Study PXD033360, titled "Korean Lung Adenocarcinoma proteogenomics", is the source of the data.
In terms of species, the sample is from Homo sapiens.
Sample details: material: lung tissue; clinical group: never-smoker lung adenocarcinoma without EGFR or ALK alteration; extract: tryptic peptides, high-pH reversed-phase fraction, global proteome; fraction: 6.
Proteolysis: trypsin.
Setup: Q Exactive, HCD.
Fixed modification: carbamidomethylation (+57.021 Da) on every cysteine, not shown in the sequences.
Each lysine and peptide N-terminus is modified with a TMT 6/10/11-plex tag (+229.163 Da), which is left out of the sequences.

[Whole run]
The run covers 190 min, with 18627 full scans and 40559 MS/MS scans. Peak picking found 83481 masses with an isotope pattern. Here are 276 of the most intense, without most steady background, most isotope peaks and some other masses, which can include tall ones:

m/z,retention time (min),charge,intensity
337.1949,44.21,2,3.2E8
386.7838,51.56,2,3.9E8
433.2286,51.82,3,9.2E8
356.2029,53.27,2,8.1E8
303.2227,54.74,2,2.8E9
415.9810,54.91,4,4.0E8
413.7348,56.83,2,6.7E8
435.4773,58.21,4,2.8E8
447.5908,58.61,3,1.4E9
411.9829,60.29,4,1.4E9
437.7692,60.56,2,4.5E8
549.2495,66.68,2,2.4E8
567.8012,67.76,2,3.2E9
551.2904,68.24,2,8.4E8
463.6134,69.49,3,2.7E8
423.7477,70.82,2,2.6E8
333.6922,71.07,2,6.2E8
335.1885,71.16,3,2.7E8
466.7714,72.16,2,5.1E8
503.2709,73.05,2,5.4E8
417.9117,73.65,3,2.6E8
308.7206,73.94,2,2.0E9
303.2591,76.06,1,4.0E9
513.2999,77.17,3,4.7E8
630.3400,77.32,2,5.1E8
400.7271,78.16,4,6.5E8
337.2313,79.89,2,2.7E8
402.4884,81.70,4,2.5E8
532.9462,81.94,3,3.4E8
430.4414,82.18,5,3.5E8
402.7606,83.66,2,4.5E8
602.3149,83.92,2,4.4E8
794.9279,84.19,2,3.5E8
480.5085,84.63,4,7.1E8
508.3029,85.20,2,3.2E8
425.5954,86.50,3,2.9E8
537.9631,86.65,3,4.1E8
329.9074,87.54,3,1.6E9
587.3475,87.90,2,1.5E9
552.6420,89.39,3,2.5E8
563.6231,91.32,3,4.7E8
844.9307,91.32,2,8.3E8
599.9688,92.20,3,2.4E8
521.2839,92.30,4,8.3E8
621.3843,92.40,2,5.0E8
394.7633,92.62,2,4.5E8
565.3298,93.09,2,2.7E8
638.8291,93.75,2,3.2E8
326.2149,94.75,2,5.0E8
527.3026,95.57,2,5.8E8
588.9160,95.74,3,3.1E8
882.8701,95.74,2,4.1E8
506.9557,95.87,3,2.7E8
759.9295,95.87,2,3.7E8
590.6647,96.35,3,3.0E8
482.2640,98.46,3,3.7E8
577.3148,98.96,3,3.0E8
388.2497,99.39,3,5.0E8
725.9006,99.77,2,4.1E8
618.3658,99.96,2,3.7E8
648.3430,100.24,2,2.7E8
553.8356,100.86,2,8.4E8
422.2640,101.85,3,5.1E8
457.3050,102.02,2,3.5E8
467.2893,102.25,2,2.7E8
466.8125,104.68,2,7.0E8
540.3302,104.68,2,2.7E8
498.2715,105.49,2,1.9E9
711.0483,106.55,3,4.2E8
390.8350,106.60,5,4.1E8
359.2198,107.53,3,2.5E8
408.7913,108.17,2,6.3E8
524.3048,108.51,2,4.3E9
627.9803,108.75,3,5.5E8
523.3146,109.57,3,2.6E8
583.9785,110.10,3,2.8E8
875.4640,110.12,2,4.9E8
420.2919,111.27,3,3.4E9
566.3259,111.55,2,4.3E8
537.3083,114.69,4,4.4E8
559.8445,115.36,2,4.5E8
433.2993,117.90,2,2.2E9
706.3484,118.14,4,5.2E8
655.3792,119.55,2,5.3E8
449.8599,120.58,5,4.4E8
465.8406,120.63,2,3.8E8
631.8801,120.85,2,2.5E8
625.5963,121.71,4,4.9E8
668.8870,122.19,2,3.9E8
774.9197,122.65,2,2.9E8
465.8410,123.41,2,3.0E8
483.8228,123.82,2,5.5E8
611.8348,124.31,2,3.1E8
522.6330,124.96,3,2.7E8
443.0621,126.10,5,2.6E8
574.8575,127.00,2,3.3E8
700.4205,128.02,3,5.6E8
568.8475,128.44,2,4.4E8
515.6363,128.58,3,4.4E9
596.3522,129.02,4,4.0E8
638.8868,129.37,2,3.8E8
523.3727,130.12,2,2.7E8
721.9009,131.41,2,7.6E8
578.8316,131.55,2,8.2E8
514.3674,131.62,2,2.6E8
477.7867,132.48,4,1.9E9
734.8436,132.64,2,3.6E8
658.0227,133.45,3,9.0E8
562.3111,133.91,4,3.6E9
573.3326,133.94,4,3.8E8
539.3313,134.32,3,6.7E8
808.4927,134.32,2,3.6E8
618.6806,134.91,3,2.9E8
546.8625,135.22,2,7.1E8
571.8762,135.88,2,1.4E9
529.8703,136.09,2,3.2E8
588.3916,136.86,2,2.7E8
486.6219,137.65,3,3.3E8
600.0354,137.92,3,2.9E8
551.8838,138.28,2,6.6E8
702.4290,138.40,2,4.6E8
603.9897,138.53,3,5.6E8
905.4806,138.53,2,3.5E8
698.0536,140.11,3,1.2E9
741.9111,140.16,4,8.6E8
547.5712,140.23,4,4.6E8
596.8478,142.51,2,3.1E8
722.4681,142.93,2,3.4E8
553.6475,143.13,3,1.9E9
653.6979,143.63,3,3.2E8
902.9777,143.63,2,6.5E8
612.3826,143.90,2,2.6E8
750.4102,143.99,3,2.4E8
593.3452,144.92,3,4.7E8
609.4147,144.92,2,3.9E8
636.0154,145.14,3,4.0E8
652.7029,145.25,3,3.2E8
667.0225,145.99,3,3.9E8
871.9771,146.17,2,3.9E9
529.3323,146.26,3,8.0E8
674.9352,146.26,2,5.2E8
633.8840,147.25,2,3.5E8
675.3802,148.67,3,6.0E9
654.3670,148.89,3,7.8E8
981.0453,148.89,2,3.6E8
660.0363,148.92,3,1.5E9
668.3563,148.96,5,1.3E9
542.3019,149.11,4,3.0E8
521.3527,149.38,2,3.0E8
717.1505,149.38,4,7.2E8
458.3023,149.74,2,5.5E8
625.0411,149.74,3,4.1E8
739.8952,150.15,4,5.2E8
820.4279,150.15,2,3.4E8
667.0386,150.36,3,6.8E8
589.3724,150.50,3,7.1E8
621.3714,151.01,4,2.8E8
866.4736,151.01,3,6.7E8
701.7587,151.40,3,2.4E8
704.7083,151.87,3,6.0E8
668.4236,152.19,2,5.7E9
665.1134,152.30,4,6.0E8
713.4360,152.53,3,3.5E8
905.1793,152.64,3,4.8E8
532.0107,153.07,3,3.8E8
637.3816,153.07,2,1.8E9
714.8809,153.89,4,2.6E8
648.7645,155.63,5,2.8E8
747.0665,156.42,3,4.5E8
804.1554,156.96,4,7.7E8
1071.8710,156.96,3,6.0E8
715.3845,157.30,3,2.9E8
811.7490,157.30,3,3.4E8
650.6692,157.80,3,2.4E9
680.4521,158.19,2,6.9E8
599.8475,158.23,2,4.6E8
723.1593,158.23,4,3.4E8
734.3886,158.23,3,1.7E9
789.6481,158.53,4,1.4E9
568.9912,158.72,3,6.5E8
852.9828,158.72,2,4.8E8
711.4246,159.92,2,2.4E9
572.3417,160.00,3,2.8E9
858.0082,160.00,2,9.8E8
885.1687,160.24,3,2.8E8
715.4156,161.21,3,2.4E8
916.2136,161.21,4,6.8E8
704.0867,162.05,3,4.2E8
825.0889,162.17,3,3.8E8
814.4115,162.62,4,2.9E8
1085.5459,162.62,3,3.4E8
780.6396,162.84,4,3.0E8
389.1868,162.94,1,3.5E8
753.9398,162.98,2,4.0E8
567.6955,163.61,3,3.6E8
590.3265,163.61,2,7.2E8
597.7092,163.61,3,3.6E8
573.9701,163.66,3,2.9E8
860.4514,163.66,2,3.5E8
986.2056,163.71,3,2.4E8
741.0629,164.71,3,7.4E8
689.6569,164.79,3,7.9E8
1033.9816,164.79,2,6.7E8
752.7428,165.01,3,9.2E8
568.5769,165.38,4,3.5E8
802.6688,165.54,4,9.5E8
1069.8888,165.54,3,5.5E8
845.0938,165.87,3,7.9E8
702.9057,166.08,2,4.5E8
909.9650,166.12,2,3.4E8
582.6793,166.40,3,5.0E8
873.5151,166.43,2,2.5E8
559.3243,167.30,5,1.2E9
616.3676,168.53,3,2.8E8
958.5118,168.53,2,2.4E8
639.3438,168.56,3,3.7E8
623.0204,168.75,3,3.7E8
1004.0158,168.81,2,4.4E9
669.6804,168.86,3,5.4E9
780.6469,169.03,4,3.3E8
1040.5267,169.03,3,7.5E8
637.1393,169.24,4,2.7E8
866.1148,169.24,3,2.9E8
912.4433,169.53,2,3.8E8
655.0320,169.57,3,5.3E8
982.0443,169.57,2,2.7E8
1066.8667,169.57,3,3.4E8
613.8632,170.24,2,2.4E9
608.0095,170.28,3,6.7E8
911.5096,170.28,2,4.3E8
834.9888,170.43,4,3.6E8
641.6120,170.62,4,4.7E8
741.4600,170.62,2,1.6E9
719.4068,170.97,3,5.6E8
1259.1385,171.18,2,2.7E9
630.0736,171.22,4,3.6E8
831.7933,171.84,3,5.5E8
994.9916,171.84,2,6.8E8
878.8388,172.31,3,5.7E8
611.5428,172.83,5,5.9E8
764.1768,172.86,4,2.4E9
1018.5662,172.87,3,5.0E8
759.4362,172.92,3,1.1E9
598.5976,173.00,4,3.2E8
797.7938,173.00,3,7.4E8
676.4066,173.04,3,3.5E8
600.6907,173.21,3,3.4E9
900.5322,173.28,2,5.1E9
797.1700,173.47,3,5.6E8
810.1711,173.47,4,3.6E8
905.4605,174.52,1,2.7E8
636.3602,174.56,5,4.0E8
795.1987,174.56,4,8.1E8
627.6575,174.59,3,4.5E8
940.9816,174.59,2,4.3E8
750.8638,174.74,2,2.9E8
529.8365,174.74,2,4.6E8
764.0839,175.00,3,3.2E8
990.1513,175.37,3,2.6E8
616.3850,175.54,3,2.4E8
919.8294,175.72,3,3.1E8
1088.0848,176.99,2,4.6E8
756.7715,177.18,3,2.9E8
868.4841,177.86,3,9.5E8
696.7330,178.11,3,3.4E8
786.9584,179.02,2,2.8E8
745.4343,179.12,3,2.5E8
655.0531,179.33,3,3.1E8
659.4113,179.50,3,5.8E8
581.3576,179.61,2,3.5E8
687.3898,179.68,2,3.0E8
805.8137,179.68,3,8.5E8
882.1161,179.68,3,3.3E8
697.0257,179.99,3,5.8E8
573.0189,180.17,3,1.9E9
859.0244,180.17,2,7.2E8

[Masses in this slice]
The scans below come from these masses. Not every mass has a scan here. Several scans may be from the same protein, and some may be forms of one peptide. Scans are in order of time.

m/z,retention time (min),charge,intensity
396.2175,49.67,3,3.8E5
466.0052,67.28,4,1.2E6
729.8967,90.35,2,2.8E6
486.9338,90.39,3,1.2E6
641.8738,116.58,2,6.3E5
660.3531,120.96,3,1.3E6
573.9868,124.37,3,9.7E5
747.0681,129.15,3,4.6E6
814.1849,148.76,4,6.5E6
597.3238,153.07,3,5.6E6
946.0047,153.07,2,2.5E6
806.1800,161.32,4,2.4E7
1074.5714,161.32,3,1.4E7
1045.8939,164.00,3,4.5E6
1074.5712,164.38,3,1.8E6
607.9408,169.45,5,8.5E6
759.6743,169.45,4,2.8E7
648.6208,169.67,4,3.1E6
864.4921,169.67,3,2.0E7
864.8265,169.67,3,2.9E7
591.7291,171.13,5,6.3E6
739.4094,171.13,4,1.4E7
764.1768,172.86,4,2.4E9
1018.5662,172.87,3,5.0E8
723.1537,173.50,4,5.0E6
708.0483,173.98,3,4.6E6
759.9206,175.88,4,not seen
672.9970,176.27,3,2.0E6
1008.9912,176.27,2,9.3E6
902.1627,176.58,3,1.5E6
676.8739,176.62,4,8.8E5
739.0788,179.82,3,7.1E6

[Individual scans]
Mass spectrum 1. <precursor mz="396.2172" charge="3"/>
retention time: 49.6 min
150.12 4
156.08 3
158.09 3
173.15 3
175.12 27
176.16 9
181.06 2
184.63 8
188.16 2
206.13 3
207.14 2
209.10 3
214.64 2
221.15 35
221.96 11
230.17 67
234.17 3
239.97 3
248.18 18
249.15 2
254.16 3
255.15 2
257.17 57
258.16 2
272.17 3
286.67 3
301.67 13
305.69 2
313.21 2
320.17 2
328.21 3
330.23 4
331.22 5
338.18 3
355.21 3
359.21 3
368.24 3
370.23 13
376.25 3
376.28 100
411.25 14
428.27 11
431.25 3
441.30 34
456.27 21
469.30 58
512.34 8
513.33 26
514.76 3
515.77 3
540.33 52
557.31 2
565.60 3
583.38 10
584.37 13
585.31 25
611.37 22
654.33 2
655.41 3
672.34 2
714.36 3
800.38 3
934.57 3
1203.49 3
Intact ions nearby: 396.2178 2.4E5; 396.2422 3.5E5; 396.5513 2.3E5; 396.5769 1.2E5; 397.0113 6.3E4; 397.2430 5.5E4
Sequences that fit:
#1 PEESSPRR (confident)
Protein: Monoglyceride lipase (MGLL, Q99685)
Fragment annotation:
158.09	y(1)-NH3
175.12	y(1)
206.13	y(3)-NH3++
214.64	y(3)++
230.17	tag ion
249.15	y(4)-H2O++
258.16	y(4)++
301.67	y(5)++
313.21	y(2)-H2O
331.22	y(2)
411.25	y(3)-NH3
428.27	y(3)
456.27	b(2)
557.31	a(3)
585.31	b(3)
654.33	b(4)-H2O
672.34	b(4)

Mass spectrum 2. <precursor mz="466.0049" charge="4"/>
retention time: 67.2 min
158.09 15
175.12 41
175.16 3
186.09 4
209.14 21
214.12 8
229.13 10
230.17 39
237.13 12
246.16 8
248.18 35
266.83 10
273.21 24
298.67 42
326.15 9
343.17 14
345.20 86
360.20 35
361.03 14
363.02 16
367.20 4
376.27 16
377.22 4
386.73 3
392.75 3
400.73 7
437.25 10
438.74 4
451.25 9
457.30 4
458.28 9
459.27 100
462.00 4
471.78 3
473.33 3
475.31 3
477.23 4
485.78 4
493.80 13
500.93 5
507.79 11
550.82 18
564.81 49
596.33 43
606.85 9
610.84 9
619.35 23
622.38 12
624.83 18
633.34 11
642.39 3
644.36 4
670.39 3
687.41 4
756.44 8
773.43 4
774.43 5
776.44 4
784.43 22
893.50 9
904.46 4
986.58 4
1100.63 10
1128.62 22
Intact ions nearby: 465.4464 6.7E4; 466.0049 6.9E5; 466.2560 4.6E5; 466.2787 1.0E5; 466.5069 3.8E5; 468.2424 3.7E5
Sequences that fit:
#1 DIRGETLNHHVNAR (confident)
Protein: Retinol dehydrogenase 13 (RDH13, Q8NBN7)
Fragment annotation:
158.09	y(1)-NH3
175.12	y(1)
186.09	internal-NA
209.14	internal-HV-CO
214.12	internal-VN
229.13	y(2)-NH3
230.17	tag ion
237.13	internal-HV
246.16	y(2)
298.67	y(5)++
343.17	y(3)-NH3
345.20	b(1)
360.20	y(3)
367.20	y(6)++
400.73	b(5)++
451.25	b(6)++
458.28	b(2)
459.27	y(4)
507.79	b(7)++
564.81	b(8)++
596.33	y(5)
624.83	b(9)-NH3++
633.34	b(9)++
1100.63	a(8)
1128.62	b(8)

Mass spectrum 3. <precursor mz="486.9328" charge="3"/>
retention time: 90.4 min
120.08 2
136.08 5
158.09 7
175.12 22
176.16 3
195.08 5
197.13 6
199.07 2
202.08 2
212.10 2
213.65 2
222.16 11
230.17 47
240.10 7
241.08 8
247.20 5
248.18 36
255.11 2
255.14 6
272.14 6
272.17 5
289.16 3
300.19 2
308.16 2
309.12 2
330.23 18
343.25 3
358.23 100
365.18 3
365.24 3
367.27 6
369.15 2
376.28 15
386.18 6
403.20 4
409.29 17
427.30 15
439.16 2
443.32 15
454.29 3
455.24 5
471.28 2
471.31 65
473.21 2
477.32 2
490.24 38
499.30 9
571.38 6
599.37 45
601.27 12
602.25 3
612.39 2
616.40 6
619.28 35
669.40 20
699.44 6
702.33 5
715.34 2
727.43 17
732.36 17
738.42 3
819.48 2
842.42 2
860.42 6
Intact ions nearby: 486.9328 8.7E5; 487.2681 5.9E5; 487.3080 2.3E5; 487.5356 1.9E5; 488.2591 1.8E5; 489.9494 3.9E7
Sequences that fit:
#1 QIQQLESNNR (confident)
Protein: Rho-associated protein kinase 2 (ROCK2, O75116)
Fragment annotation:
158.09	y(1)-NH3
175.12	y(1)
202.08	internal-SN
230.17	tag ion
272.14	y(2)-NH3
289.16	y(2)
330.23	a(1)
358.23	b(1)
386.18	y(3)-NH3
403.20	y(3)
443.32	a(2)
454.29	b(2)-NH3
471.31	b(2)
473.21	y(4)-NH3
490.24	y(4)
571.38	a(3)
599.37	b(3)
601.27	y(5)-H2O
602.25	y(5)-NH3
619.28	y(5)
699.44	a(4)
715.34	y(6)-NH3
727.43	b(4)
732.36	y(6)
842.42	y(7)-H2O
860.42	y(7)

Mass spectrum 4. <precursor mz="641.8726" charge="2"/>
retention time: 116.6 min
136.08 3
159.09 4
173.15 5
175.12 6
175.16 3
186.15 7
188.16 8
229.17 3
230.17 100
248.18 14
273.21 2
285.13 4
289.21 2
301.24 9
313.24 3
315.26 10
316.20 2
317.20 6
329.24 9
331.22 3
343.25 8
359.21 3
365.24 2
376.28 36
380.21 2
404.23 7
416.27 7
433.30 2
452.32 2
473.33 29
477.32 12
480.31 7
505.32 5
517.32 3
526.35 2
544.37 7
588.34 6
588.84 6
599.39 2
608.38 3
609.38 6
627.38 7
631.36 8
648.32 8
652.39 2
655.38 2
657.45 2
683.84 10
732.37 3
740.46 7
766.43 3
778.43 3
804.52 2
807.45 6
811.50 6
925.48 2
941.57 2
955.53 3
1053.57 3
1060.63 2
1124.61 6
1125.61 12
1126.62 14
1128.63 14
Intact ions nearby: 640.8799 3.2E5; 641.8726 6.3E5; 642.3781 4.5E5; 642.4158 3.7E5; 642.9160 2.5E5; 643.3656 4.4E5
Sequences that fit:
#1 SSLNFEK (confident)
Protein: Vasculin (GPBP1, Q86WP2)
Fragment annotation:
230.17	tag ion
289.21	a(1)
317.20	b(1)
376.28	y(1)
404.23	b(2)
505.32	y(2)
517.32	b(3)
631.36	b(4)
652.39	y(3)
766.43	y(4)
778.43	b(5)

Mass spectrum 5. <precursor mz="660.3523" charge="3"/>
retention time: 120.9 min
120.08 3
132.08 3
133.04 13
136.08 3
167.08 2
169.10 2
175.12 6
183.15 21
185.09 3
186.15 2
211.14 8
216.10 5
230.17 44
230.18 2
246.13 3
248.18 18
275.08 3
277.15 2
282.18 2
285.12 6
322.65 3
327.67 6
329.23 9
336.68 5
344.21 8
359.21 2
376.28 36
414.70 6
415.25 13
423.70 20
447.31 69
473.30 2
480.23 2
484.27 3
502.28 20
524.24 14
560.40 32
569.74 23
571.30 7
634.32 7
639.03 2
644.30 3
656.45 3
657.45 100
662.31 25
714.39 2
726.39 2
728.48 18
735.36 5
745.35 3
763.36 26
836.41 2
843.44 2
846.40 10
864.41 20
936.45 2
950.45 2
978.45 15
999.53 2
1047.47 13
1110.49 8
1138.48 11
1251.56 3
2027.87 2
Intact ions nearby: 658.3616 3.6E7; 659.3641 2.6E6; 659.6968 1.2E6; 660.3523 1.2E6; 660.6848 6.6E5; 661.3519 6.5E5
Sequences that fit:
#1 NASCTTNCLAPLAK (confident)
Protein: Glyceraldehyde-3-phosphate dehydrogenase (GAPDH, P04406) (or a close relative)
Fragment annotation:
133.04	imm(C(cam))
169.10	internal-AP
183.15	internal-PL-CO
211.14	internal-PL
216.10	internal-TN
230.17	tag ion
275.08	internal-NC
282.18	internal-LAP
329.23	y(4)++
344.21	b(1)
376.28	y(1)
415.25	b(2)
447.31	y(2)
484.27	b(3)-H2O
502.28	b(3)
560.40	y(3)
634.32	a(4)
644.30	b(4)-H2O
657.45	y(4)
662.31	b(4)
728.48	y(5)
735.36	a(5)
745.35	b(5)-H2O
763.36	b(5)
836.41	a(6)
846.40	b(6)-H2O
864.41	b(6)
978.45	b(7)
1110.49	a(8)
1138.48	b(8)
1251.56	b(9)

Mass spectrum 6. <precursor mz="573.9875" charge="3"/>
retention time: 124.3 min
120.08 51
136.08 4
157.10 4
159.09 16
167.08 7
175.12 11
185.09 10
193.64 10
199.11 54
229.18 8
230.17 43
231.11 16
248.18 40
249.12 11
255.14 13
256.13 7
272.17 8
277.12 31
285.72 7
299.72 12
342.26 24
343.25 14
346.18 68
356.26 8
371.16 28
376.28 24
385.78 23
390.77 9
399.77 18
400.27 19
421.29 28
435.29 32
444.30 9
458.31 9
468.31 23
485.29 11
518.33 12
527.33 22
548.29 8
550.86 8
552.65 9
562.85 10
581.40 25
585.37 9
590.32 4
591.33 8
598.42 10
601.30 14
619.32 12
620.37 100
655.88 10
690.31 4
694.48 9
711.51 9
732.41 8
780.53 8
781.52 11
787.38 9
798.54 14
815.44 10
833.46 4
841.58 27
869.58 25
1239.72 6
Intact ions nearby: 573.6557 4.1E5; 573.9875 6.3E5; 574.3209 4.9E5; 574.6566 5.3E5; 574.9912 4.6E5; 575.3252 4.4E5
Sequences that fit:
#1 RVIISAPSADAPM(ox)F (leaning)
#2 RVIISAPSADAP(ox)MF (doubtful)
These differ only in where the modification sits.
Protein: Glyceraldehyde-3-phosphate dehydrogenase (GAPDH, P04406)
Fragment annotation for the first candidate:
120.08	imm(F)
193.64	b(1)++
230.17	tag ion
249.12	y(2)-CH4SO
256.13	internal-SAP
299.72	b(3)++
346.18	y(3)-CH4SO
356.26	b(4)++
371.16	internal-PSAD
390.77	b(5)-H2O++
399.77	b(5)++
400.27	b(5)++ 13C
435.29	b(6)++
468.31	b(2)-NH3
518.33	b(8)-H2O++
527.33	b(8)++
552.65	precursor-CH4SO+++
562.85	b(9)++
581.40	b(3)-NH3
598.42	b(3)
620.37	b(10)++
655.88	b(11)++
690.31	y(7)-CH4SO
694.48	b(4)-NH3
711.51	b(4)
780.53	b(5)-H2O
781.52	b(5)-NH3
798.54	b(5)
841.58	a(6)
869.58	b(6)
1239.72	b(10)

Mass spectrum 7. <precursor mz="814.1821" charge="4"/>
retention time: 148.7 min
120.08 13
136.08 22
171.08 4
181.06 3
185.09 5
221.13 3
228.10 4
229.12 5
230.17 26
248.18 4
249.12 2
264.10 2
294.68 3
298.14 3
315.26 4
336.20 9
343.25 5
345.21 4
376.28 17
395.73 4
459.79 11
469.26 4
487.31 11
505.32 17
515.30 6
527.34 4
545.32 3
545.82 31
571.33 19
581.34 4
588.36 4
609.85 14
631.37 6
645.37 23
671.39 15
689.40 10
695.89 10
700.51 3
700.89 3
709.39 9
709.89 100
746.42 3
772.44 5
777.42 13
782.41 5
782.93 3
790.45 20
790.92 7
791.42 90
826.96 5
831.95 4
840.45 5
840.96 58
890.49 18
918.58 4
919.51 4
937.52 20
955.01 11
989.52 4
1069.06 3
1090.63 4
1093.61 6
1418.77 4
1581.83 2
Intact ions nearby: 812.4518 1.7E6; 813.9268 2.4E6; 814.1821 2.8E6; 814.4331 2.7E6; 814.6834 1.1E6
Sequences that fit:
#1 IKW(diox)GDAGAEYVVESTGVFTTM(ox)EK (fairly confident)
Protein: Glyceraldehyde-3-phosphate dehydrogenase (GAPDH, P04406)
Fragment annotation:
120.08	imm(F)
136.08	imm(Y)
221.13	internal-FT-CO
229.12	internal-VE
230.17	tag ion
249.12	internal-FT
315.26	a(1)
343.25	b(1)
376.28	y(1)
459.79	b(3)++
487.31	y(2)-H2O
505.32	y(2)
545.82	b(5)++
581.34	b(6)++
588.36	y(3)-CH4SO
609.85	b(7)++
645.37	b(8)++
689.40	y(4)-CH4SO
700.51	b(2)
700.89	b(9)-H2O++
709.89	b(9)++
782.41	b(10)-H2O++
790.45	y(5)-CH4SO
791.42	b(10)++
831.95	b(11)-H2O++
840.96	b(11)++
890.49	b(12)++
918.58	b(3)
937.52	y(6)-CH4SO
955.01	b(13)++
989.52	b(14)-H2O++
1090.63	b(5)
1093.61	y(8)-CH4SO
1418.77	b(9)
1581.83	b(10)

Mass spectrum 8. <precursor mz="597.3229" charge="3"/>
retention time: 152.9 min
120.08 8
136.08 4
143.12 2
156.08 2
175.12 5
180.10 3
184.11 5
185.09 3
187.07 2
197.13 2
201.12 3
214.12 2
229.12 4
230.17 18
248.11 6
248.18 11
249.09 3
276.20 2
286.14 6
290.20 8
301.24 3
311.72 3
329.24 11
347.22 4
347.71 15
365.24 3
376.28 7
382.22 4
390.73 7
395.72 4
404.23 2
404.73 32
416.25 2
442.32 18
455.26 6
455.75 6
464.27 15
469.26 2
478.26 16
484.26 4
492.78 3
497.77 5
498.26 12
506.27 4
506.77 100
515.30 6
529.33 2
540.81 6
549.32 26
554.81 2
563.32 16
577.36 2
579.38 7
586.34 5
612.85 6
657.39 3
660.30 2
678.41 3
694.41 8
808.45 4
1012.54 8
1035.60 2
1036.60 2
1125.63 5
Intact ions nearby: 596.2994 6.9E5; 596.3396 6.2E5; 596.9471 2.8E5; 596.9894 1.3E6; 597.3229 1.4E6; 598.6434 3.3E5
Sequences that fit:
#1 VIHDNFGIVEGLM(ox)T (fairly confident)
Protein: Glyceraldehyde-3-phosphate dehydrogenase (GAPDH, P04406)
Fragment annotation:
120.08	imm(F)
187.07	internal-EG
201.12	internal-VE-CO
229.12	internal-VE
230.17	tag ion
249.09	y(2)-H2O
286.14	internal-VEG
290.20	b(3)++
301.24	a(1)
329.24	b(1)
347.71	b(4)++
395.72	b(5)-H2O++
404.73	b(5)++
442.32	b(2)
469.26	b(6)-H2O++
478.26	b(6)++
497.77	b(7)-H2O++
498.26	b(7)-NH3++
506.77	b(7)++
554.81	b(8)-NH3++
563.32	b(8)++
579.38	b(3)
612.85	b(9)++
694.41	b(4)
808.45	b(5)
1012.54	b(7)
1125.63	b(8)

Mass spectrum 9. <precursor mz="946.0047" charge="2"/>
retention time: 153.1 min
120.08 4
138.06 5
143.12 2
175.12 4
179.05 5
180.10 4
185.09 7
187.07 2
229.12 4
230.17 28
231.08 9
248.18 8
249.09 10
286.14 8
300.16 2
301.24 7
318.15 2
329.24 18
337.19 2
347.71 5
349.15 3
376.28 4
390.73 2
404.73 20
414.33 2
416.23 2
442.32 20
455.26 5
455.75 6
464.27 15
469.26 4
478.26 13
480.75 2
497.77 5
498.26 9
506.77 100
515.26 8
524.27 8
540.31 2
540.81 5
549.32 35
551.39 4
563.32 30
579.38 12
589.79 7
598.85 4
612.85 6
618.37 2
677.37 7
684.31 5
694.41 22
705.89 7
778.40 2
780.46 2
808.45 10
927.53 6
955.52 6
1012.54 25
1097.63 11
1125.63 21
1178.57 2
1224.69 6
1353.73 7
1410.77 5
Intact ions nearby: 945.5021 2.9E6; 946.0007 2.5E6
Relative to scan 8, the neutral mass is about 101.05 Da heavier. The peaks in common include scan 8's b(3), b(4), b(5), b(7), b(7)++, b(8), b(8)++ and b(9)++.
Sequences that fit:
#1 VIHDNFGIVEGLM(ox)TT (fairly confident)
Protein: Glyceraldehyde-3-phosphate dehydrogenase (GAPDH, P04406)
Fragment annotation:
120.08	imm(F)
187.07	internal-EG
229.12	internal-VE
230.17	tag ion
231.08	internal-M(ox)T-H2O
249.09	internal-M(ox)T
286.14	internal-VEG
300.16	internal-EGL
301.24	a(1)
318.15	internal-GLM(ox)
329.24	b(1)
414.33	a(2)
442.32	b(2)
497.77	b(7)-H2O++
498.26	b(7)-NH3++
506.77	b(7)++
551.39	a(3)
563.32	b(8)++
579.38	b(3)
612.85	b(9)++
677.37	b(10)++
694.41	b(4)
705.89	b(11)++
780.46	a(5)
808.45	b(5)
927.53	a(6)
955.52	b(6)
1012.54	b(7)
1097.63	a(8)
1125.63	b(8)
1224.69	b(9)
1353.73	b(10)
1410.77	b(11)

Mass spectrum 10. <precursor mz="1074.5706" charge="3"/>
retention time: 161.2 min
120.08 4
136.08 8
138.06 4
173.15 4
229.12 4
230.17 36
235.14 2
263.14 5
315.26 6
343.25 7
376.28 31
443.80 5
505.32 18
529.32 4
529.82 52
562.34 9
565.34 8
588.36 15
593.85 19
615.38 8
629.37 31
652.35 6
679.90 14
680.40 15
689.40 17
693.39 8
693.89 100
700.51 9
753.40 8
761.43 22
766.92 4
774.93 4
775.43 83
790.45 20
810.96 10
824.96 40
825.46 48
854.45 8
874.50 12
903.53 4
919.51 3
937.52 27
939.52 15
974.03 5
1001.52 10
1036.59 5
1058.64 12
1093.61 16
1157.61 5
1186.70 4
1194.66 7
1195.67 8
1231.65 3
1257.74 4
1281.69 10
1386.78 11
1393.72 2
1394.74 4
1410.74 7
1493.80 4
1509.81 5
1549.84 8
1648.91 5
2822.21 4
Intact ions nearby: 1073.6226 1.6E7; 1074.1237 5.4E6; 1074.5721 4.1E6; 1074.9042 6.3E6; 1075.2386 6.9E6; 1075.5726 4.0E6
Relative to scan 7, the neutral mass is about 32.01 Da lighter. The peaks in common include scan 7's b(1), b(2), y(1) and y(2). Moved by the same mass, divided by the ion's charge: that scan's b(3)++ to 443.80, b(5) to 1058.64, b(5)++ to 529.82, b(6)++ to 565.34, b(7)++ to 593.85.
Sequences that fit:
#1 IKWGDAGAEYVVESTGVFTTM(ox)EK (confident)
Protein: Glyceraldehyde-3-phosphate dehydrogenase (GAPDH, P04406)
Fragment annotation:
120.08	imm(F)
136.08	imm(Y)
229.12	internal-VE
230.17	tag ion
235.14	internal-YV-CO
263.14	internal-YV
315.26	a(1)
343.25	b(1)
376.28	y(1)
443.80	b(3)++
505.32	y(2)
529.82	b(5)++
565.34	b(6)++
588.36	y(3)-CH4SO
593.85	b(7)++
629.37	b(8)++
652.35	y(3)
689.40	y(4)-CH4SO
693.89	b(9)++
700.51	b(2)
753.40	y(4)
775.43	b(10)++
790.45	y(5)-CH4SO
824.96	b(11)++
825.46	b(11)++ 13C
854.45	y(5)
874.50	b(12)++
937.52	y(6)-CH4SO
1001.52	y(6)
1036.59	y(7)-CH4SO
1058.64	b(5)
1093.61	y(8)-CH4SO
1157.61	y(8)
1186.70	b(7)
1194.66	y(9)-CH4SO
1195.67	y(9)-CH4SO 13C
1257.74	b(8)
1281.69	y(10)-CH4SO
1386.78	b(9)
1410.74	y(11)-CH4SO
1549.84	b(10)
1648.91	b(11)

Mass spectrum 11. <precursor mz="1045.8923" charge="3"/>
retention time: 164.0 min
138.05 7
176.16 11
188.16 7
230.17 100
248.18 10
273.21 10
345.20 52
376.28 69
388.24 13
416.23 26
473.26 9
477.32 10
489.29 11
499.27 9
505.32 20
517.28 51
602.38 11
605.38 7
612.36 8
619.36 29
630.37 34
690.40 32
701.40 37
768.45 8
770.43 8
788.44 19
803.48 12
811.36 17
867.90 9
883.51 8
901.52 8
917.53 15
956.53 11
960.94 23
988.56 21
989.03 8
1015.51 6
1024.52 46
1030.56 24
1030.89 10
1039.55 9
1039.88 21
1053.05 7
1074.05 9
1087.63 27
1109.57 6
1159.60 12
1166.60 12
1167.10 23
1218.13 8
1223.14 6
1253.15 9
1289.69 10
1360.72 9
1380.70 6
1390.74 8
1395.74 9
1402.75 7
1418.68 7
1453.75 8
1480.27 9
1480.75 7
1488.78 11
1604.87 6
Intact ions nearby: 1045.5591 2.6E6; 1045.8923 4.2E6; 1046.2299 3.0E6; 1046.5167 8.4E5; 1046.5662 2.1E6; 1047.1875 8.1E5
Sequences that fit:
#1 DATIASLEETNRTLTSDVANLANEK via the M+1 peak (confident)
Protein: Rho-associated protein kinase 2 (ROCK2, O75116)
Fragment annotation:
230.17	tag ion
345.20	b(1)
376.28	y(1)
388.24	a(2)
416.23	b(2)
489.29	a(3)
499.27	b(3)-H2O
505.32	y(2)
517.28	b(3)
602.38	a(4)
612.36	b(4)-H2O
619.36	y(3)
630.37	b(4)
690.40	y(4)
701.40	b(5)
770.43	b(6)-H2O
788.44	b(6)
803.48	y(5)
883.51	b(7)-H2O
901.52	b(7)
917.53	y(6)
988.56	y(7)
1015.51	b(17)-H2O++
1024.52	b(17)++
1030.56	b(8)
1039.55	precursor-H2O+++
1039.88	precursor-NH3+++
1053.05	y(17)++
1074.05	b(18)++
1087.63	y(8)
1109.57	b(19)++
1159.60	b(9)
1166.60	b(20)++
1167.10	b(20)++ 13C
1223.14	b(21)++
1253.15	y(21)++
1289.69	y(10)
1390.74	y(11)
1395.74	y(24)++
1604.87	y(13)

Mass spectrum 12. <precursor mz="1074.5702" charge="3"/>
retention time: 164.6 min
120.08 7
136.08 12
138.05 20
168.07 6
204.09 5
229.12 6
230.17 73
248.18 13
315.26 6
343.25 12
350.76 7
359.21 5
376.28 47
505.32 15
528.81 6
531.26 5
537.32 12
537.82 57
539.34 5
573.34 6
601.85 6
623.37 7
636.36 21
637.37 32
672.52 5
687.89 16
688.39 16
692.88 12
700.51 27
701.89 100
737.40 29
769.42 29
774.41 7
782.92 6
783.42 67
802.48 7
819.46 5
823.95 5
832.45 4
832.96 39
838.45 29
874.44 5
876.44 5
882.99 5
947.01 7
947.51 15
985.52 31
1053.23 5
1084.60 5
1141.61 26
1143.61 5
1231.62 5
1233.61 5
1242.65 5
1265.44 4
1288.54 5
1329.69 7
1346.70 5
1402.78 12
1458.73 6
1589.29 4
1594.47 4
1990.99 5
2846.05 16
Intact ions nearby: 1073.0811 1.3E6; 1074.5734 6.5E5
Same precursor as scan 10, but 3 min later. A modification may sit on another residue here, which would move the fragments between the two sites. Shared peaks include scan 10's b(1), b(2), y(1) and y(2).
Sequences that fit:
#1 IKW(ox)GDAGAEYVVESTGVFTTMEK (leaning)
Protein: Glyceraldehyde-3-phosphate dehydrogenase (GAPDH, P04406), if the peptide is right
Fragment annotation:
120.08	imm(F)
136.08	imm(Y)
229.12	internal-VE
230.17	tag ion
315.26	a(1)
343.25	b(1)
350.76	b(2)++
376.28	y(1)
505.32	y(2)
528.81	b(5)-H2O++
537.82	b(5)++
573.34	b(6)++
601.85	b(7)++
636.36	y(3)
637.37	b(8)++
672.52	a(2)
692.88	b(9)-H2O++
700.51	b(2)
701.89	b(9)++
737.40	y(4)
774.41	b(10)-H2O++
783.42	b(10)++
823.95	b(11)-H2O++
832.96	b(11)++
838.45	y(5)
947.01	b(13)++
947.51	b(13)++ 13C
985.52	y(6)
1084.60	y(7)
1141.61	y(8)
1242.65	y(9)
1329.69	y(10)
1402.78	b(9)
1458.73	y(11)

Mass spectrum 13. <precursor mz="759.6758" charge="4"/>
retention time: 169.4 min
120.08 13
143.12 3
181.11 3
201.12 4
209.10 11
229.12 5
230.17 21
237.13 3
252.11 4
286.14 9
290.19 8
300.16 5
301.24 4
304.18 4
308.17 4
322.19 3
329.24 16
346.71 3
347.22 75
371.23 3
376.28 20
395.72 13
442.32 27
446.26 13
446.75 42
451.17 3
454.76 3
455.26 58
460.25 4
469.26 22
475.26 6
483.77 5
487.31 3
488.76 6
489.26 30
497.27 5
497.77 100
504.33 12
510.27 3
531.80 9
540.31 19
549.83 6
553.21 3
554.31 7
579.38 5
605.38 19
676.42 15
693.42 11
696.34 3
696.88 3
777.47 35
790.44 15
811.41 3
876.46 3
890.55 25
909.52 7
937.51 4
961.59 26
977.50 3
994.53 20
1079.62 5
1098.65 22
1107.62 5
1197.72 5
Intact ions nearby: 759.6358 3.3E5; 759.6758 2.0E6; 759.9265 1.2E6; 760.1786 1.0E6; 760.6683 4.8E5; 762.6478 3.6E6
Compared with scan 9, this peptide measures about 1144.68 Da heavier. Shared peaks include that scan's b(1), b(2) and b(3).
Sequences that fit:
#1 VIHD(-h2o)NFGIVEGLMTTVHAITATQK (fairly confident)
Protein: Glyceraldehyde-3-phosphate dehydrogenase (GAPDH, P04406)
Fragment annotation:
120.08	imm(F)
181.11	internal-HA-CO
201.12	internal-TV
209.10	internal-HA
229.12	internal-VE
230.17	tag ion
237.13	internal-VH
286.14	internal-VEG
290.19	b(3)++
300.16	internal-EGL
301.24	a(1)
308.17	internal-VHA
322.19	internal-HAI
329.24	b(1)
376.28	y(1)
395.72	b(5)++
442.32	b(2)
460.25	b(6)-H2O++
469.26	b(6)++
487.31	y(2)-NH3
488.76	b(7)-H2O++
489.26	b(7)-NH3++
497.77	b(7)++
504.33	y(2)
549.83	y(8)++
554.31	b(8)++
579.38	b(3)
605.38	y(3)
676.42	y(4)
696.88	b(11)++
777.47	y(5)
790.44	b(5)
890.55	y(6)
909.52	a(6)
937.51	b(6)
961.59	y(7)
977.50	b(7)-NH3
994.53	b(7)
1079.62	a(8)
1098.65	y(8)
1107.62	b(8)
1197.72	y(9)

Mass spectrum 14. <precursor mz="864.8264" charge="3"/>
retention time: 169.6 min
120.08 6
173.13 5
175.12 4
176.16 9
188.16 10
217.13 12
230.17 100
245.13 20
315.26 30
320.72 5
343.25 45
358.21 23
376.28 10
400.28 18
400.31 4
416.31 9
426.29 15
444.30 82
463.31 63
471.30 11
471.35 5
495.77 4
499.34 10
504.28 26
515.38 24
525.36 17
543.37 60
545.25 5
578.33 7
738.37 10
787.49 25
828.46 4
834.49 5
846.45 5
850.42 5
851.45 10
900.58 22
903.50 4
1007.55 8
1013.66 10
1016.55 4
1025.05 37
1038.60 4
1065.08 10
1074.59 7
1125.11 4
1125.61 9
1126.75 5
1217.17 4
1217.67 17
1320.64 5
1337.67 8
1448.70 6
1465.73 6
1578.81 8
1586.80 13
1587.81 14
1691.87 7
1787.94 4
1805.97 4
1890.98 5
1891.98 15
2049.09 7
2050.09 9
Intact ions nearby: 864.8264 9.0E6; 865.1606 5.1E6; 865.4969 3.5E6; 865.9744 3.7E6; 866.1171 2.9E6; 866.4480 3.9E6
Sequences that fit:
#1 LTVPFLLLQGSADRLCDSK via the M+1 peak (confident)
Protein: Monoglyceride lipase (MGLL, Q99685)
Fragment annotation:
120.08	imm(F)
217.13	internal-PF-CO
230.17	tag ion
245.13	internal-PF
315.26	a(1)
343.25	b(1)
358.21	internal-PFL
376.28	y(1)
416.31	a(2)
426.29	b(2)-H2O
444.30	b(2)
463.31	y(2)
471.30	internal-PFLL
495.77	y(6)-NH3++
504.28	y(6)++
515.38	a(3)
525.36	b(3)-H2O
543.37	b(3)
545.25	internal-DRLC
578.33	y(3)
738.37	y(4)
787.49	b(5)
846.45	y(13)++
851.45	y(5)
900.58	b(6)
1007.55	y(6)
1013.66	b(7)
1025.05	y(16)++
1065.08	b(17)++
1074.59	y(17)++
1125.11	y(18)++
1125.61	y(18)++ 13C
1126.75	b(8)
1320.64	y(10)-NH3
1337.67	y(10)
1448.70	y(11)-NH3
1465.73	y(11)
1578.81	y(12)
1787.94	y(14)-NH3
2049.09	y(16)
2050.09	y(16) 13C

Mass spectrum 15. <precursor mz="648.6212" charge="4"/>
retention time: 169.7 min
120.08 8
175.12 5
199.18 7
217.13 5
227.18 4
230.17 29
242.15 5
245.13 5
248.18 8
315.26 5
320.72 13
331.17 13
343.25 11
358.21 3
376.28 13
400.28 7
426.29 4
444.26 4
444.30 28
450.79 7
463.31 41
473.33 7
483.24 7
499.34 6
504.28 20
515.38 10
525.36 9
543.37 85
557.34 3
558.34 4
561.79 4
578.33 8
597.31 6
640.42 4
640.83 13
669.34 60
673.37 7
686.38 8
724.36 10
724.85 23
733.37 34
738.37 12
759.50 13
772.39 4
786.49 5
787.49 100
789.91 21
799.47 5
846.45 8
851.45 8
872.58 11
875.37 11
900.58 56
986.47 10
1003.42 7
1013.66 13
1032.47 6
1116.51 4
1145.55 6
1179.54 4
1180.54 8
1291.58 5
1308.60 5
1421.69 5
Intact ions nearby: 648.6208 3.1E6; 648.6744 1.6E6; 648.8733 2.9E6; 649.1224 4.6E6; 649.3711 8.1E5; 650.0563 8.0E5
Sequences that fit:
#1 LTVPFLLLQGSADRLCDSK (confident)
Protein: Monoglyceride lipase (MGLL, Q99685)
Fragment annotation:
120.08	imm(F)
199.18	internal-LL-CO
217.13	internal-PF-CO
227.18	internal-LL
230.17	tag ion
242.15	internal-LQ
245.13	internal-PF
315.26	a(1)
343.25	b(1)
358.21	internal-PFL
376.28	y(1)
426.29	b(2)-H2O
444.30	b(2)
463.31	y(2)
504.28	y(6)++
515.38	a(3)
525.36	b(3)-H2O
543.37	b(3)
561.79	y(7)++
578.33	y(3)
597.31	y(8)++
640.42	b(4)
640.83	y(9)++
669.34	y(10)++
724.36	y(11)-H2O++
724.85	y(11)-NH3++
733.37	y(11)++
738.37	y(4)
759.50	a(5)
787.49	b(5)
789.91	y(12)++
846.45	y(13)++
851.45	y(5)
872.58	a(6)
900.58	b(6)
1013.66	b(7)

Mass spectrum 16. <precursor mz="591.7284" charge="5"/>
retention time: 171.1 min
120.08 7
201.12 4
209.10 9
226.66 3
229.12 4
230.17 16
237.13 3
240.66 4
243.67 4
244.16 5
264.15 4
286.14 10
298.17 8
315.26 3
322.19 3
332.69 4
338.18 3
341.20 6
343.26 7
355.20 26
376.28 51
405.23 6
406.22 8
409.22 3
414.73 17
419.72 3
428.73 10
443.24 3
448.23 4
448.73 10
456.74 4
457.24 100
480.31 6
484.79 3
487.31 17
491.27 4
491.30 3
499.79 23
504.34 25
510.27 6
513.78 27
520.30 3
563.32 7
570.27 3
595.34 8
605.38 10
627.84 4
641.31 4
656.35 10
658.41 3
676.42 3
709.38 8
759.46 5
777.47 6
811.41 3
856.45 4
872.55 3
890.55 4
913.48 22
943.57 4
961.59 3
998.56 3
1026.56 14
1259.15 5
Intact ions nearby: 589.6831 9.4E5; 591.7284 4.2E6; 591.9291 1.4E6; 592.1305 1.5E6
Against scan 13, the neutral mass is about 81.07 Da lighter. Shared peaks include that scan's y(1), y(2), y(3), y(4), y(5), y(6) and y(7). Shifted by that mass, divided by the ion's charge: scan 13's b(5) to 709.38 (b(4) here), b(5)++ to 355.20 (b(4)++ here), b(6) to 856.45 (b(5) here), b(6)++ to 428.73 (b(5)++ here), b(7) to 913.48 (b(6) here).
Sequences that fit:
#1 IHDNFGIVEGLMTTVHAITATQK (confident)
Protein: Glyceraldehyde-3-phosphate dehydrogenase (GAPDH, P04406)
Fragment annotation:
120.08	imm(F)
201.12	internal-TV
209.10	internal-HA
229.12	internal-VE
230.17	tag ion
237.13	internal-VH
240.66	b(2)++
244.16	y(2)-NH3++
286.14	internal-VEG
298.17	b(3)++
315.26	a(1)
322.19	internal-HAI
338.18	internal-TVH
343.26	b(1)
355.20	b(4)++
376.28	y(1)
409.22	internal-TVHA
419.72	b(5)-H2O++
428.73	b(5)++
448.23	b(6)-H2O++
448.73	b(6)-NH3++
457.24	b(6)++
480.31	b(2)
487.31	y(2)-NH3
504.34	y(2)
513.78	b(7)++
563.32	b(8)++
595.34	b(3)
605.38	y(3)
627.84	b(9)++
656.35	b(10)++
658.41	y(4)-H2O
676.42	y(4)
709.38	b(4)
759.46	y(5)-H2O
777.47	y(5)
856.45	b(5)
872.55	y(6)-H2O
890.55	y(6)
913.48	b(6)
943.57	y(7)-H2O
961.59	y(7)
998.56	a(7)
1026.56	b(7)

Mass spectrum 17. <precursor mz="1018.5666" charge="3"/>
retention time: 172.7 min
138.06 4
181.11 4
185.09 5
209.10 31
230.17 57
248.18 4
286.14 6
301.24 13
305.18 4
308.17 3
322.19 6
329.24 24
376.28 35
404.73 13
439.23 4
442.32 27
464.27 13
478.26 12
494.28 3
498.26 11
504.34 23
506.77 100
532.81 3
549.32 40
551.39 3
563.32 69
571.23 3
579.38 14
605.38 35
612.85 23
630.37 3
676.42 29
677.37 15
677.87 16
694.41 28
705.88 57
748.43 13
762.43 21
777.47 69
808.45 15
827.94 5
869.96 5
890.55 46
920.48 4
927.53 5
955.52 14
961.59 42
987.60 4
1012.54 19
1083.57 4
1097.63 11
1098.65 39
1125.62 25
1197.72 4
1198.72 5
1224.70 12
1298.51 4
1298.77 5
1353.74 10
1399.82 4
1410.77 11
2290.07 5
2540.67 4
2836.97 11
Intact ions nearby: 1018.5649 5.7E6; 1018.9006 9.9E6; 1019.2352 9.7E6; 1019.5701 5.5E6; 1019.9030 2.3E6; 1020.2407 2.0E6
Against scan 13, this peptide measures about 18.00 Da heavier. Recurring here: that scan's y(2), y(3), y(4), y(5), y(6), y(7), y(8) and y(9). Moved by the same mass, divided by the ion's charge: that scan's b(5) to 808.45, b(5)++ to 404.73, b(6) to 955.52, b(6)++ to 478.26, b(7) to 1012.54.
Sequences that fit:
#1 VIHDNFGIVEGLMTTVHAITATQK (confident)
Protein: Glyceraldehyde-3-phosphate dehydrogenase (GAPDH, P04406)
Fragment annotation:
181.11	internal-HA-CO
209.10	internal-HA
230.17	tag ion
286.14	internal-VEG
301.24	a(1)
308.17	internal-VHA
322.19	internal-HAI
329.24	b(1)
376.28	y(1)
404.73	b(5)++
439.23	internal-TTVH
442.32	b(2)
478.26	b(6)++
498.26	b(7)-NH3++
504.34	y(2)
506.77	b(7)++
551.39	a(3)
563.32	b(8)++
579.38	b(3)
605.38	y(3)
612.85	b(9)++
676.42	y(4)
677.37	b(10)++
677.87	b(10)++ 13C
694.41	b(4)
705.88	b(11)++
762.43	b(12)++
777.47	y(5)
808.45	b(5)
827.94	b(13)++
869.96	b(14)-NH3++
890.55	y(6)
920.48	b(15)-NH3++
927.53	a(6)
955.52	b(6)
961.59	y(7)
1012.54	b(7)
1097.63	a(8)
1098.65	y(8)
1125.62	b(8)
1197.72	y(9)
1198.72	y(9) 13C
1224.70	b(9)
1298.77	y(10)
1353.74	b(10)
1399.82	y(11)
1410.77	b(11)

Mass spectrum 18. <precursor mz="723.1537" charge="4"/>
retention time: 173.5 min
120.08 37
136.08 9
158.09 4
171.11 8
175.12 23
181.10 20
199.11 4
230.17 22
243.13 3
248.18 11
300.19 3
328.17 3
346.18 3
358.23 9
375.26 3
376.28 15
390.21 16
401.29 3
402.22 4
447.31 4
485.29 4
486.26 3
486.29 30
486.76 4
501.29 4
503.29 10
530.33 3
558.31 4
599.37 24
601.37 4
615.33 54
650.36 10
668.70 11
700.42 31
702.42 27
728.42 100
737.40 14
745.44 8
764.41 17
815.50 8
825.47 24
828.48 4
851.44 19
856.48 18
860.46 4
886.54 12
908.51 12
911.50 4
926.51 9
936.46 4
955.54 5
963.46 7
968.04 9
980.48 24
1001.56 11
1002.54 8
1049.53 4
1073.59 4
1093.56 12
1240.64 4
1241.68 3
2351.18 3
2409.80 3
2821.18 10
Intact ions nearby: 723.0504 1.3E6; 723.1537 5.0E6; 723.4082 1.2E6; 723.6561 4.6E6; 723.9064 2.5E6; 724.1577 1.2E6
Sequences that fit:
#1 QQLEQVLGDHRELIDALTAEILR (confident)
Protein: Spindle and centriole-associated protein 1 (SPICE1, Q8N0Z3)
Fragment annotation:
158.09	y(1)-NH3
171.11	internal-LG
175.12	y(1)
230.17	tag ion
243.13	internal-LE
358.23	b(1)
401.29	y(3)
486.29	b(2)
501.29	y(9)++
530.33	y(4)
599.37	b(3)
601.37	y(5)
668.70	b(15)+++
700.42	a(4)
702.42	y(6)
728.42	b(4)
815.50	y(7)
825.47	y(14)++
828.48	a(5)
856.48	b(5)
886.54	y(8)
911.50	y(16)++
955.54	b(6)
968.04	y(17)++
1001.56	y(9)
1002.54	b(15)++

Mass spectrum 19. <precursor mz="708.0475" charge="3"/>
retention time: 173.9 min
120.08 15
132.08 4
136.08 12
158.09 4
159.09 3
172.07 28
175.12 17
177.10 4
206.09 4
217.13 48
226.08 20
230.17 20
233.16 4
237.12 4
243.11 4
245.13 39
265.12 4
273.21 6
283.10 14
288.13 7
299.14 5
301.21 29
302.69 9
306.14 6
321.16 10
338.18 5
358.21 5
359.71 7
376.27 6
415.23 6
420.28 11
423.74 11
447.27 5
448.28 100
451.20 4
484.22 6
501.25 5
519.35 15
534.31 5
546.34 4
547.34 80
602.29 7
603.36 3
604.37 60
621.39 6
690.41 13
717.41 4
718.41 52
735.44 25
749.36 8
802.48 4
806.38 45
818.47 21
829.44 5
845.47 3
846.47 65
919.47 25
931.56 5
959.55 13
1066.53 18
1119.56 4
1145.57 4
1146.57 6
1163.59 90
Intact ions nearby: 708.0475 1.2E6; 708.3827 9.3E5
Sequences that fit:
#1 AFVGNQLPFIGFTYYR (confident)
Protein: Rho-associated protein kinase 2 (ROCK2, O75116)
Fragment annotation:
120.08	imm(F)
136.08	imm(Y)
158.09	y(1)-NH3
172.07	internal-GN
175.12	y(1)
217.13	internal-PF-CO
230.17	tag ion
237.12	internal-TY-CO
243.11	internal-NQ
245.13	internal-PF
265.12	internal-TY
273.21	a(1)
288.13	internal-GFT-H2O
301.21	b(1)
306.14	internal-GFT
321.16	y(2)-NH3
338.18	y(2)
358.21	internal-LPF
415.23	internal-PFIG
420.28	a(2)
448.28	b(2)
484.22	y(3)-NH3
501.25	y(3)
519.35	a(3)
547.34	b(3)
602.29	y(4)
604.37	b(4)
690.41	a(5)
718.41	b(5)
749.36	y(5)
806.38	y(6)
818.47	a(6)
829.44	b(6)-NH3
846.47	b(6)
919.47	y(7)
931.56	a(7)
959.55	b(7)
1066.53	y(8)
1145.57	y(9)-H2O
1146.57	y(9)-NH3
1163.59	y(9)

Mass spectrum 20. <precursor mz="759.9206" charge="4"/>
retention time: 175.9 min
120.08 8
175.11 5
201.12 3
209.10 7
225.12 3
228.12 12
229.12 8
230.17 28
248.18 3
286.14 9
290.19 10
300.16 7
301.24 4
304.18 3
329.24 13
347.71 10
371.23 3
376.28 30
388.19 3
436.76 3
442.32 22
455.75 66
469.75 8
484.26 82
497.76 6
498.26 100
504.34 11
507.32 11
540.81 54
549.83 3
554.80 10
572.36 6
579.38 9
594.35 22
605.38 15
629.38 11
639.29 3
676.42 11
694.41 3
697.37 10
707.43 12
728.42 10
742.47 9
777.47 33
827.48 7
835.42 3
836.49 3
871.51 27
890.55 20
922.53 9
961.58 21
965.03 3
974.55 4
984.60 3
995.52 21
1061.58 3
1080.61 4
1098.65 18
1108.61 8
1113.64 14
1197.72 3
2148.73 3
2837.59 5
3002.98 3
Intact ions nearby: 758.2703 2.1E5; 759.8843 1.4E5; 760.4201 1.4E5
Against scan 17, the neutral mass is about 17.02 Da lighter. Shared peaks include scan 17's y(2), y(3), y(4), y(5), y(6), y(7), y(8) and y(9). Moved by the same mass, divided by the ion's charge: scan 17's b(6)++ to 469.75, b(7) to 995.52, b(7)++ to 498.26, b(8)++ to 554.80, b(11)++ to 697.37.
Sequences that fit:
#1 VIHDN(-nh3)FGIVEGLMTTVHAITATQK (leaning)
Protein: Glyceraldehyde-3-phosphate dehydrogenase (GAPDH, P04406), if the peptide is right
Fragment annotation:
120.08	imm(F)
201.12	internal-TV
209.10	internal-HA
229.12	internal-VE
230.17	tag ion
286.14	internal-VEG
290.19	b(3)++
300.16	internal-EGL
301.24	a(1)
329.24	b(1)
347.71	b(4)++
376.28	y(1)
442.32	b(2)
469.75	b(6)++
498.26	b(7)++
504.34	y(2)
549.83	y(8)++
554.80	b(8)++
579.38	b(3)
605.38	y(3)
676.42	y(4)
694.41	b(4)
697.37	b(11)++
777.47	y(5)
890.55	y(6)
961.58	y(7)
965.03	y(16)++
995.52	b(7)
1098.65	y(8)
1197.72	y(9)

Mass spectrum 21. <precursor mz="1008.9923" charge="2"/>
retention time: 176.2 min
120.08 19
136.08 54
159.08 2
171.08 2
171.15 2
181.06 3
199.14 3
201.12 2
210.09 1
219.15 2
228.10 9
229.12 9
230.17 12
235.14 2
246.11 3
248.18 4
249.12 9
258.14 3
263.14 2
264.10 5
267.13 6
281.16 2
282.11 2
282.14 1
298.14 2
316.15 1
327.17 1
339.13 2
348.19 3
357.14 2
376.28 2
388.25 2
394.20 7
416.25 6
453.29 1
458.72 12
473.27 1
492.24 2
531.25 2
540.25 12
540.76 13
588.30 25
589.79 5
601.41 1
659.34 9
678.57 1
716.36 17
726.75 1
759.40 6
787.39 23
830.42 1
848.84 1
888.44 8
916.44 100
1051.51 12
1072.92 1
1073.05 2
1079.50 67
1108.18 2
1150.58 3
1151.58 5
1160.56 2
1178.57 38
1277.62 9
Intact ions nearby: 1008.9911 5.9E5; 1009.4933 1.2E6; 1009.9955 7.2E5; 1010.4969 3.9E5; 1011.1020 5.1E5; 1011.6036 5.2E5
Sequences that fit:
#1 WGDAGAEYVVESTGVFT (confident)
Protein: Glyceraldehyde-3-phosphate dehydrogenase (GAPDH, P04406)
Fragment annotation:
120.08	imm(F)
136.08	imm(Y)
159.08	internal-TG
171.15	internal-VV-CO
199.14	internal-VV
201.12	internal-VE-CO
228.10	internal-STG-H2O
229.12	internal-VE
230.17	tag ion
235.14	internal-YV-CO
246.11	internal-STG
249.12	y(2)-H2O
258.14	internal-TGV
263.14	internal-YV
267.13	y(2)
298.14	internal-VES-H2O
316.15	internal-VES
348.19	y(3)-H2O
388.25	a(1)
416.25	b(1)
473.27	b(2)
588.30	b(3)
659.34	b(4)
716.36	b(5)
759.40	a(6)
787.39	b(6)
888.44	a(7)
916.44	b(7)
1051.51	a(8)
1079.50	b(8)
1150.58	a(9)
1160.56	b(9)-H2O
1178.57	b(9)
1277.62	b(10)

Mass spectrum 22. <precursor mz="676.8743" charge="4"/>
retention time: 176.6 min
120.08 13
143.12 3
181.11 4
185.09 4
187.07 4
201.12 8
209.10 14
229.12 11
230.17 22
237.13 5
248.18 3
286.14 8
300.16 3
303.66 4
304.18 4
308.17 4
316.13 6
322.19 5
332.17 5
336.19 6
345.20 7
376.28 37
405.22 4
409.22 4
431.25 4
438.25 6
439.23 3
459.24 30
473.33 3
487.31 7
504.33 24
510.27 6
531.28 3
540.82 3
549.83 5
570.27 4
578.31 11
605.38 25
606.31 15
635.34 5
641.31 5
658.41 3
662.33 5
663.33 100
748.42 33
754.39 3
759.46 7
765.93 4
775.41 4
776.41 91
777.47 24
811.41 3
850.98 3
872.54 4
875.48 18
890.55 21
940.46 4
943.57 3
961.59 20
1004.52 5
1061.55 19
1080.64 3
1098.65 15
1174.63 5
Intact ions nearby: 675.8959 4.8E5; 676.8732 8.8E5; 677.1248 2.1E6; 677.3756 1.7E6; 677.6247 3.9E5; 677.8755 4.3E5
Compared with scan 16, the neutral mass is about 250.14 Da lighter. The peaks in common include scan 16's y(1), y(2), y(3), y(5), y(6) and y(7). Shifted by that mass: that scan's b(3) to 345.20 (b(1) here), b(4) to 459.24 (b(2) here), b(5) to 606.31 (b(3) here), b(6) to 663.33 (b(4) here), b(7) to 776.41 (b(5) here).
Sequences that fit:
#1 DNFGIVEGLMTTVHAITATQK (confident)
Protein: Glyceraldehyde-3-phosphate dehydrogenase (GAPDH, P04406)
Fragment annotation:
120.08	imm(F)
181.11	internal-HA-CO
187.07	internal-EG
201.12	internal-TV
209.10	internal-HA
229.12	internal-VE
230.17	tag ion
237.13	internal-VH
286.14	internal-VEG
300.16	internal-EGL
308.17	internal-VHA
322.19	internal-HAI
345.20	b(1)
376.28	y(1)
409.22	internal-TVHA
431.25	a(2)
439.23	internal-TTVH
459.24	b(2)
487.31	y(2)-NH3
504.33	y(2)
540.82	y(8)-H2O++
549.83	y(8)++
578.31	a(3)
605.38	y(3)
606.31	b(3)
635.34	a(4)
658.41	y(4)-H2O
663.33	b(4)
748.42	a(5)
759.46	y(5)-H2O
765.93	y(12)++
776.41	b(5)
777.47	y(5)
850.98	y(14)++
872.54	y(6)-H2O
875.48	b(6)
890.55	y(6)
943.57	y(7)-H2O
961.59	y(7)
1004.52	b(7)
1061.55	b(8)
1080.64	y(8)-H2O
1098.65	y(8)
1174.63	b(9)

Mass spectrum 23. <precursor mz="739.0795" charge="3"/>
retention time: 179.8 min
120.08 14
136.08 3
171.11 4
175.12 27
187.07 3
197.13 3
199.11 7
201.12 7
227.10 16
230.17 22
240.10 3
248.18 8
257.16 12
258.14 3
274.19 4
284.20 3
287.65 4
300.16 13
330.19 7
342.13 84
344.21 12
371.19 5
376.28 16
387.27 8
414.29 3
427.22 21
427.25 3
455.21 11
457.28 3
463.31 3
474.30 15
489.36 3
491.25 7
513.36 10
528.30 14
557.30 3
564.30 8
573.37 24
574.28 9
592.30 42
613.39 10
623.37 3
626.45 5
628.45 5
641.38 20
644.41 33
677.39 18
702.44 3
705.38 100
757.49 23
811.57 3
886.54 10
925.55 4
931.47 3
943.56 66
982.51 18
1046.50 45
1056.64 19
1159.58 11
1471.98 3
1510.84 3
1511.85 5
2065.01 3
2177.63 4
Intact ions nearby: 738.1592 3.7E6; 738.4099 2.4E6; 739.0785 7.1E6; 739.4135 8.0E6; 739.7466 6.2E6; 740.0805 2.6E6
Sequences that fit:
#1 NM(ox)TIPEDILGEIAVSIVR (confident)
Protein: Dual specificity mitogen-activated protein kinase kinase 3 (MAP2K3, P46734)
Fragment annotation:
171.11	internal-LG
175.12	y(1)
187.07	internal-GE
199.11	internal-PE-CO
201.12	internal-SI
227.10	internal-PE
230.17	tag ion
257.16	y(2)-NH3
258.14	internal-AVS
274.19	y(2)
284.20	internal-ILG
300.16	internal-LGE
342.13	internal-PED
344.21	b(1)
371.19	internal-GEIA
387.27	y(3)
427.25	b(2)-CH4SO
455.21	internal-IPED
457.28	y(4)-NH3
474.30	y(4)
491.25	b(2)
528.30	b(3)-CH4SO
564.30	a(3)
573.37	y(5)
574.28	b(3)-H2O
592.30	b(3)
641.38	b(4)-CH4SO
644.41	y(6)
677.39	a(4)
705.38	b(4)
757.49	y(7)
886.54	y(8)
925.55	y(9)-H2O
931.47	b(6)
943.56	y(9)
982.51	b(7)-CH4SO
1046.50	b(7)
1056.64	y(10)
1159.58	b(8)
1510.84	y(14)
1511.85	y(14) 13C

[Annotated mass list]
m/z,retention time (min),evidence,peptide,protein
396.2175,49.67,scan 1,PEESSPRR,MGLL
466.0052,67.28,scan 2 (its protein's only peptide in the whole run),DIRGETLNHHVNAR,RDH13 (rests on one peptide)
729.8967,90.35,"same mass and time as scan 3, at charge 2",QIQQLESNNR,ROCK2
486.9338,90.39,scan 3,QIQQLESNNR,ROCK2
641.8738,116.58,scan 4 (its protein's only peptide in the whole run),SSLNFEK,GPBP1 (rests on one peptide)
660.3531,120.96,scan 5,NASCTTNCLAPLAK,GAPDH (or a close relative)
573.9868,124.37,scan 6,RVIISAPSADAPM(ox)F (site uncertain),GAPDH
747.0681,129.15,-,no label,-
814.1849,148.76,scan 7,IKW(diox)GDAGAEYVVESTGVFTTM(ox)EK,GAPDH
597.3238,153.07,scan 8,VIHDNFGIVEGLM(ox)T,GAPDH
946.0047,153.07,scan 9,VIHDNFGIVEGLM(ox)TT,GAPDH
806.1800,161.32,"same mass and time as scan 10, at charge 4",IKWGDAGAEYVVESTGVFTTM(ox)EK,GAPDH
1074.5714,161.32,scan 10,IKWGDAGAEYVVESTGVFTTM(ox)EK,GAPDH
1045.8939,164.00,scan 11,DATIASLEETNRTLTSDVANLANEK via the M+1 peak,ROCK2
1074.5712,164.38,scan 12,IKW(ox)GDAGAEYVVESTGVFTTMEK (uncertain),"GAPDH, if the peptide is right"
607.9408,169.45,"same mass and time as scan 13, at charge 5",VIHD(-h2o)NFGIVEGLMTTVHAITATQK,GAPDH
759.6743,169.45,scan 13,VIHD(-h2o)NFGIVEGLMTTVHAITATQK,GAPDH
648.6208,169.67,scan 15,LTVPFLLLQGSADRLCDSK,MGLL
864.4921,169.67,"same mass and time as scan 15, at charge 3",LTVPFLLLQGSADRLCDSK,MGLL
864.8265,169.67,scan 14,LTVPFLLLQGSADRLCDSK via the M+1 peak,MGLL
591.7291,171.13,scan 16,IHDNFGIVEGLMTTVHAITATQK,GAPDH
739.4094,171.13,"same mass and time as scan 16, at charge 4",IHDNFGIVEGLMTTVHAITATQK,GAPDH
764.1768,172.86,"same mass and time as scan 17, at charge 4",VIHDNFGIVEGLMTTVHAITATQK,GAPDH
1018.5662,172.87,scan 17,VIHDNFGIVEGLMTTVHAITATQK,GAPDH
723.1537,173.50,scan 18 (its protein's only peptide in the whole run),QQLEQVLGDHRELIDALTAEILR,SPICE1 (rests on one peptide)
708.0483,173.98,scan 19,AFVGNQLPFIGFTYYR,ROCK2
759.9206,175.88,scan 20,VIHDN(-nh3)FGIVEGLMTTVHAITATQK (uncertain),"GAPDH, if the peptide is right"
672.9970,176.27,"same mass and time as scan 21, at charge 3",WGDAGAEYVVESTGVFT,GAPDH
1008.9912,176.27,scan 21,WGDAGAEYVVESTGVFT,GAPDH
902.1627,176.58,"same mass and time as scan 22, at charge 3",DNFGIVEGLMTTVHAITATQK,GAPDH
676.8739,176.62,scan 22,DNFGIVEGLMTTVHAITATQK,GAPDH
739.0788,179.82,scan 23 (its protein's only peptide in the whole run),NM(ox)TIPEDILGEIAVSIVR,MAP2K3 (rests on one peptide)

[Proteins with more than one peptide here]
- Scans 1, 14 and 15: 2 peptides of Monoglyceride lipase (MGLL, Q99685). These scans cover residues 2-9 and 227-245 of its 303 residues.
- Scans 3, 11 and 19: 3 peptides of Rho-associated protein kinase 2 (ROCK2, O75116). These scans cover residues 402-417, 591-600 and 965-989 of its 1388 residues.
- Scans 5, 6, 7, 8, 9, 10, 13, 16, 17, 21 and 22: 9 peptides of Glyceraldehyde-3-phosphate dehydrogenase (GAPDH, P04406). These scans cover residues 85-107, 118-131 and 149-186 of its 335 residues. 1 of the peptides could also come from a close relative. Scans 12 and 20 may belong here too.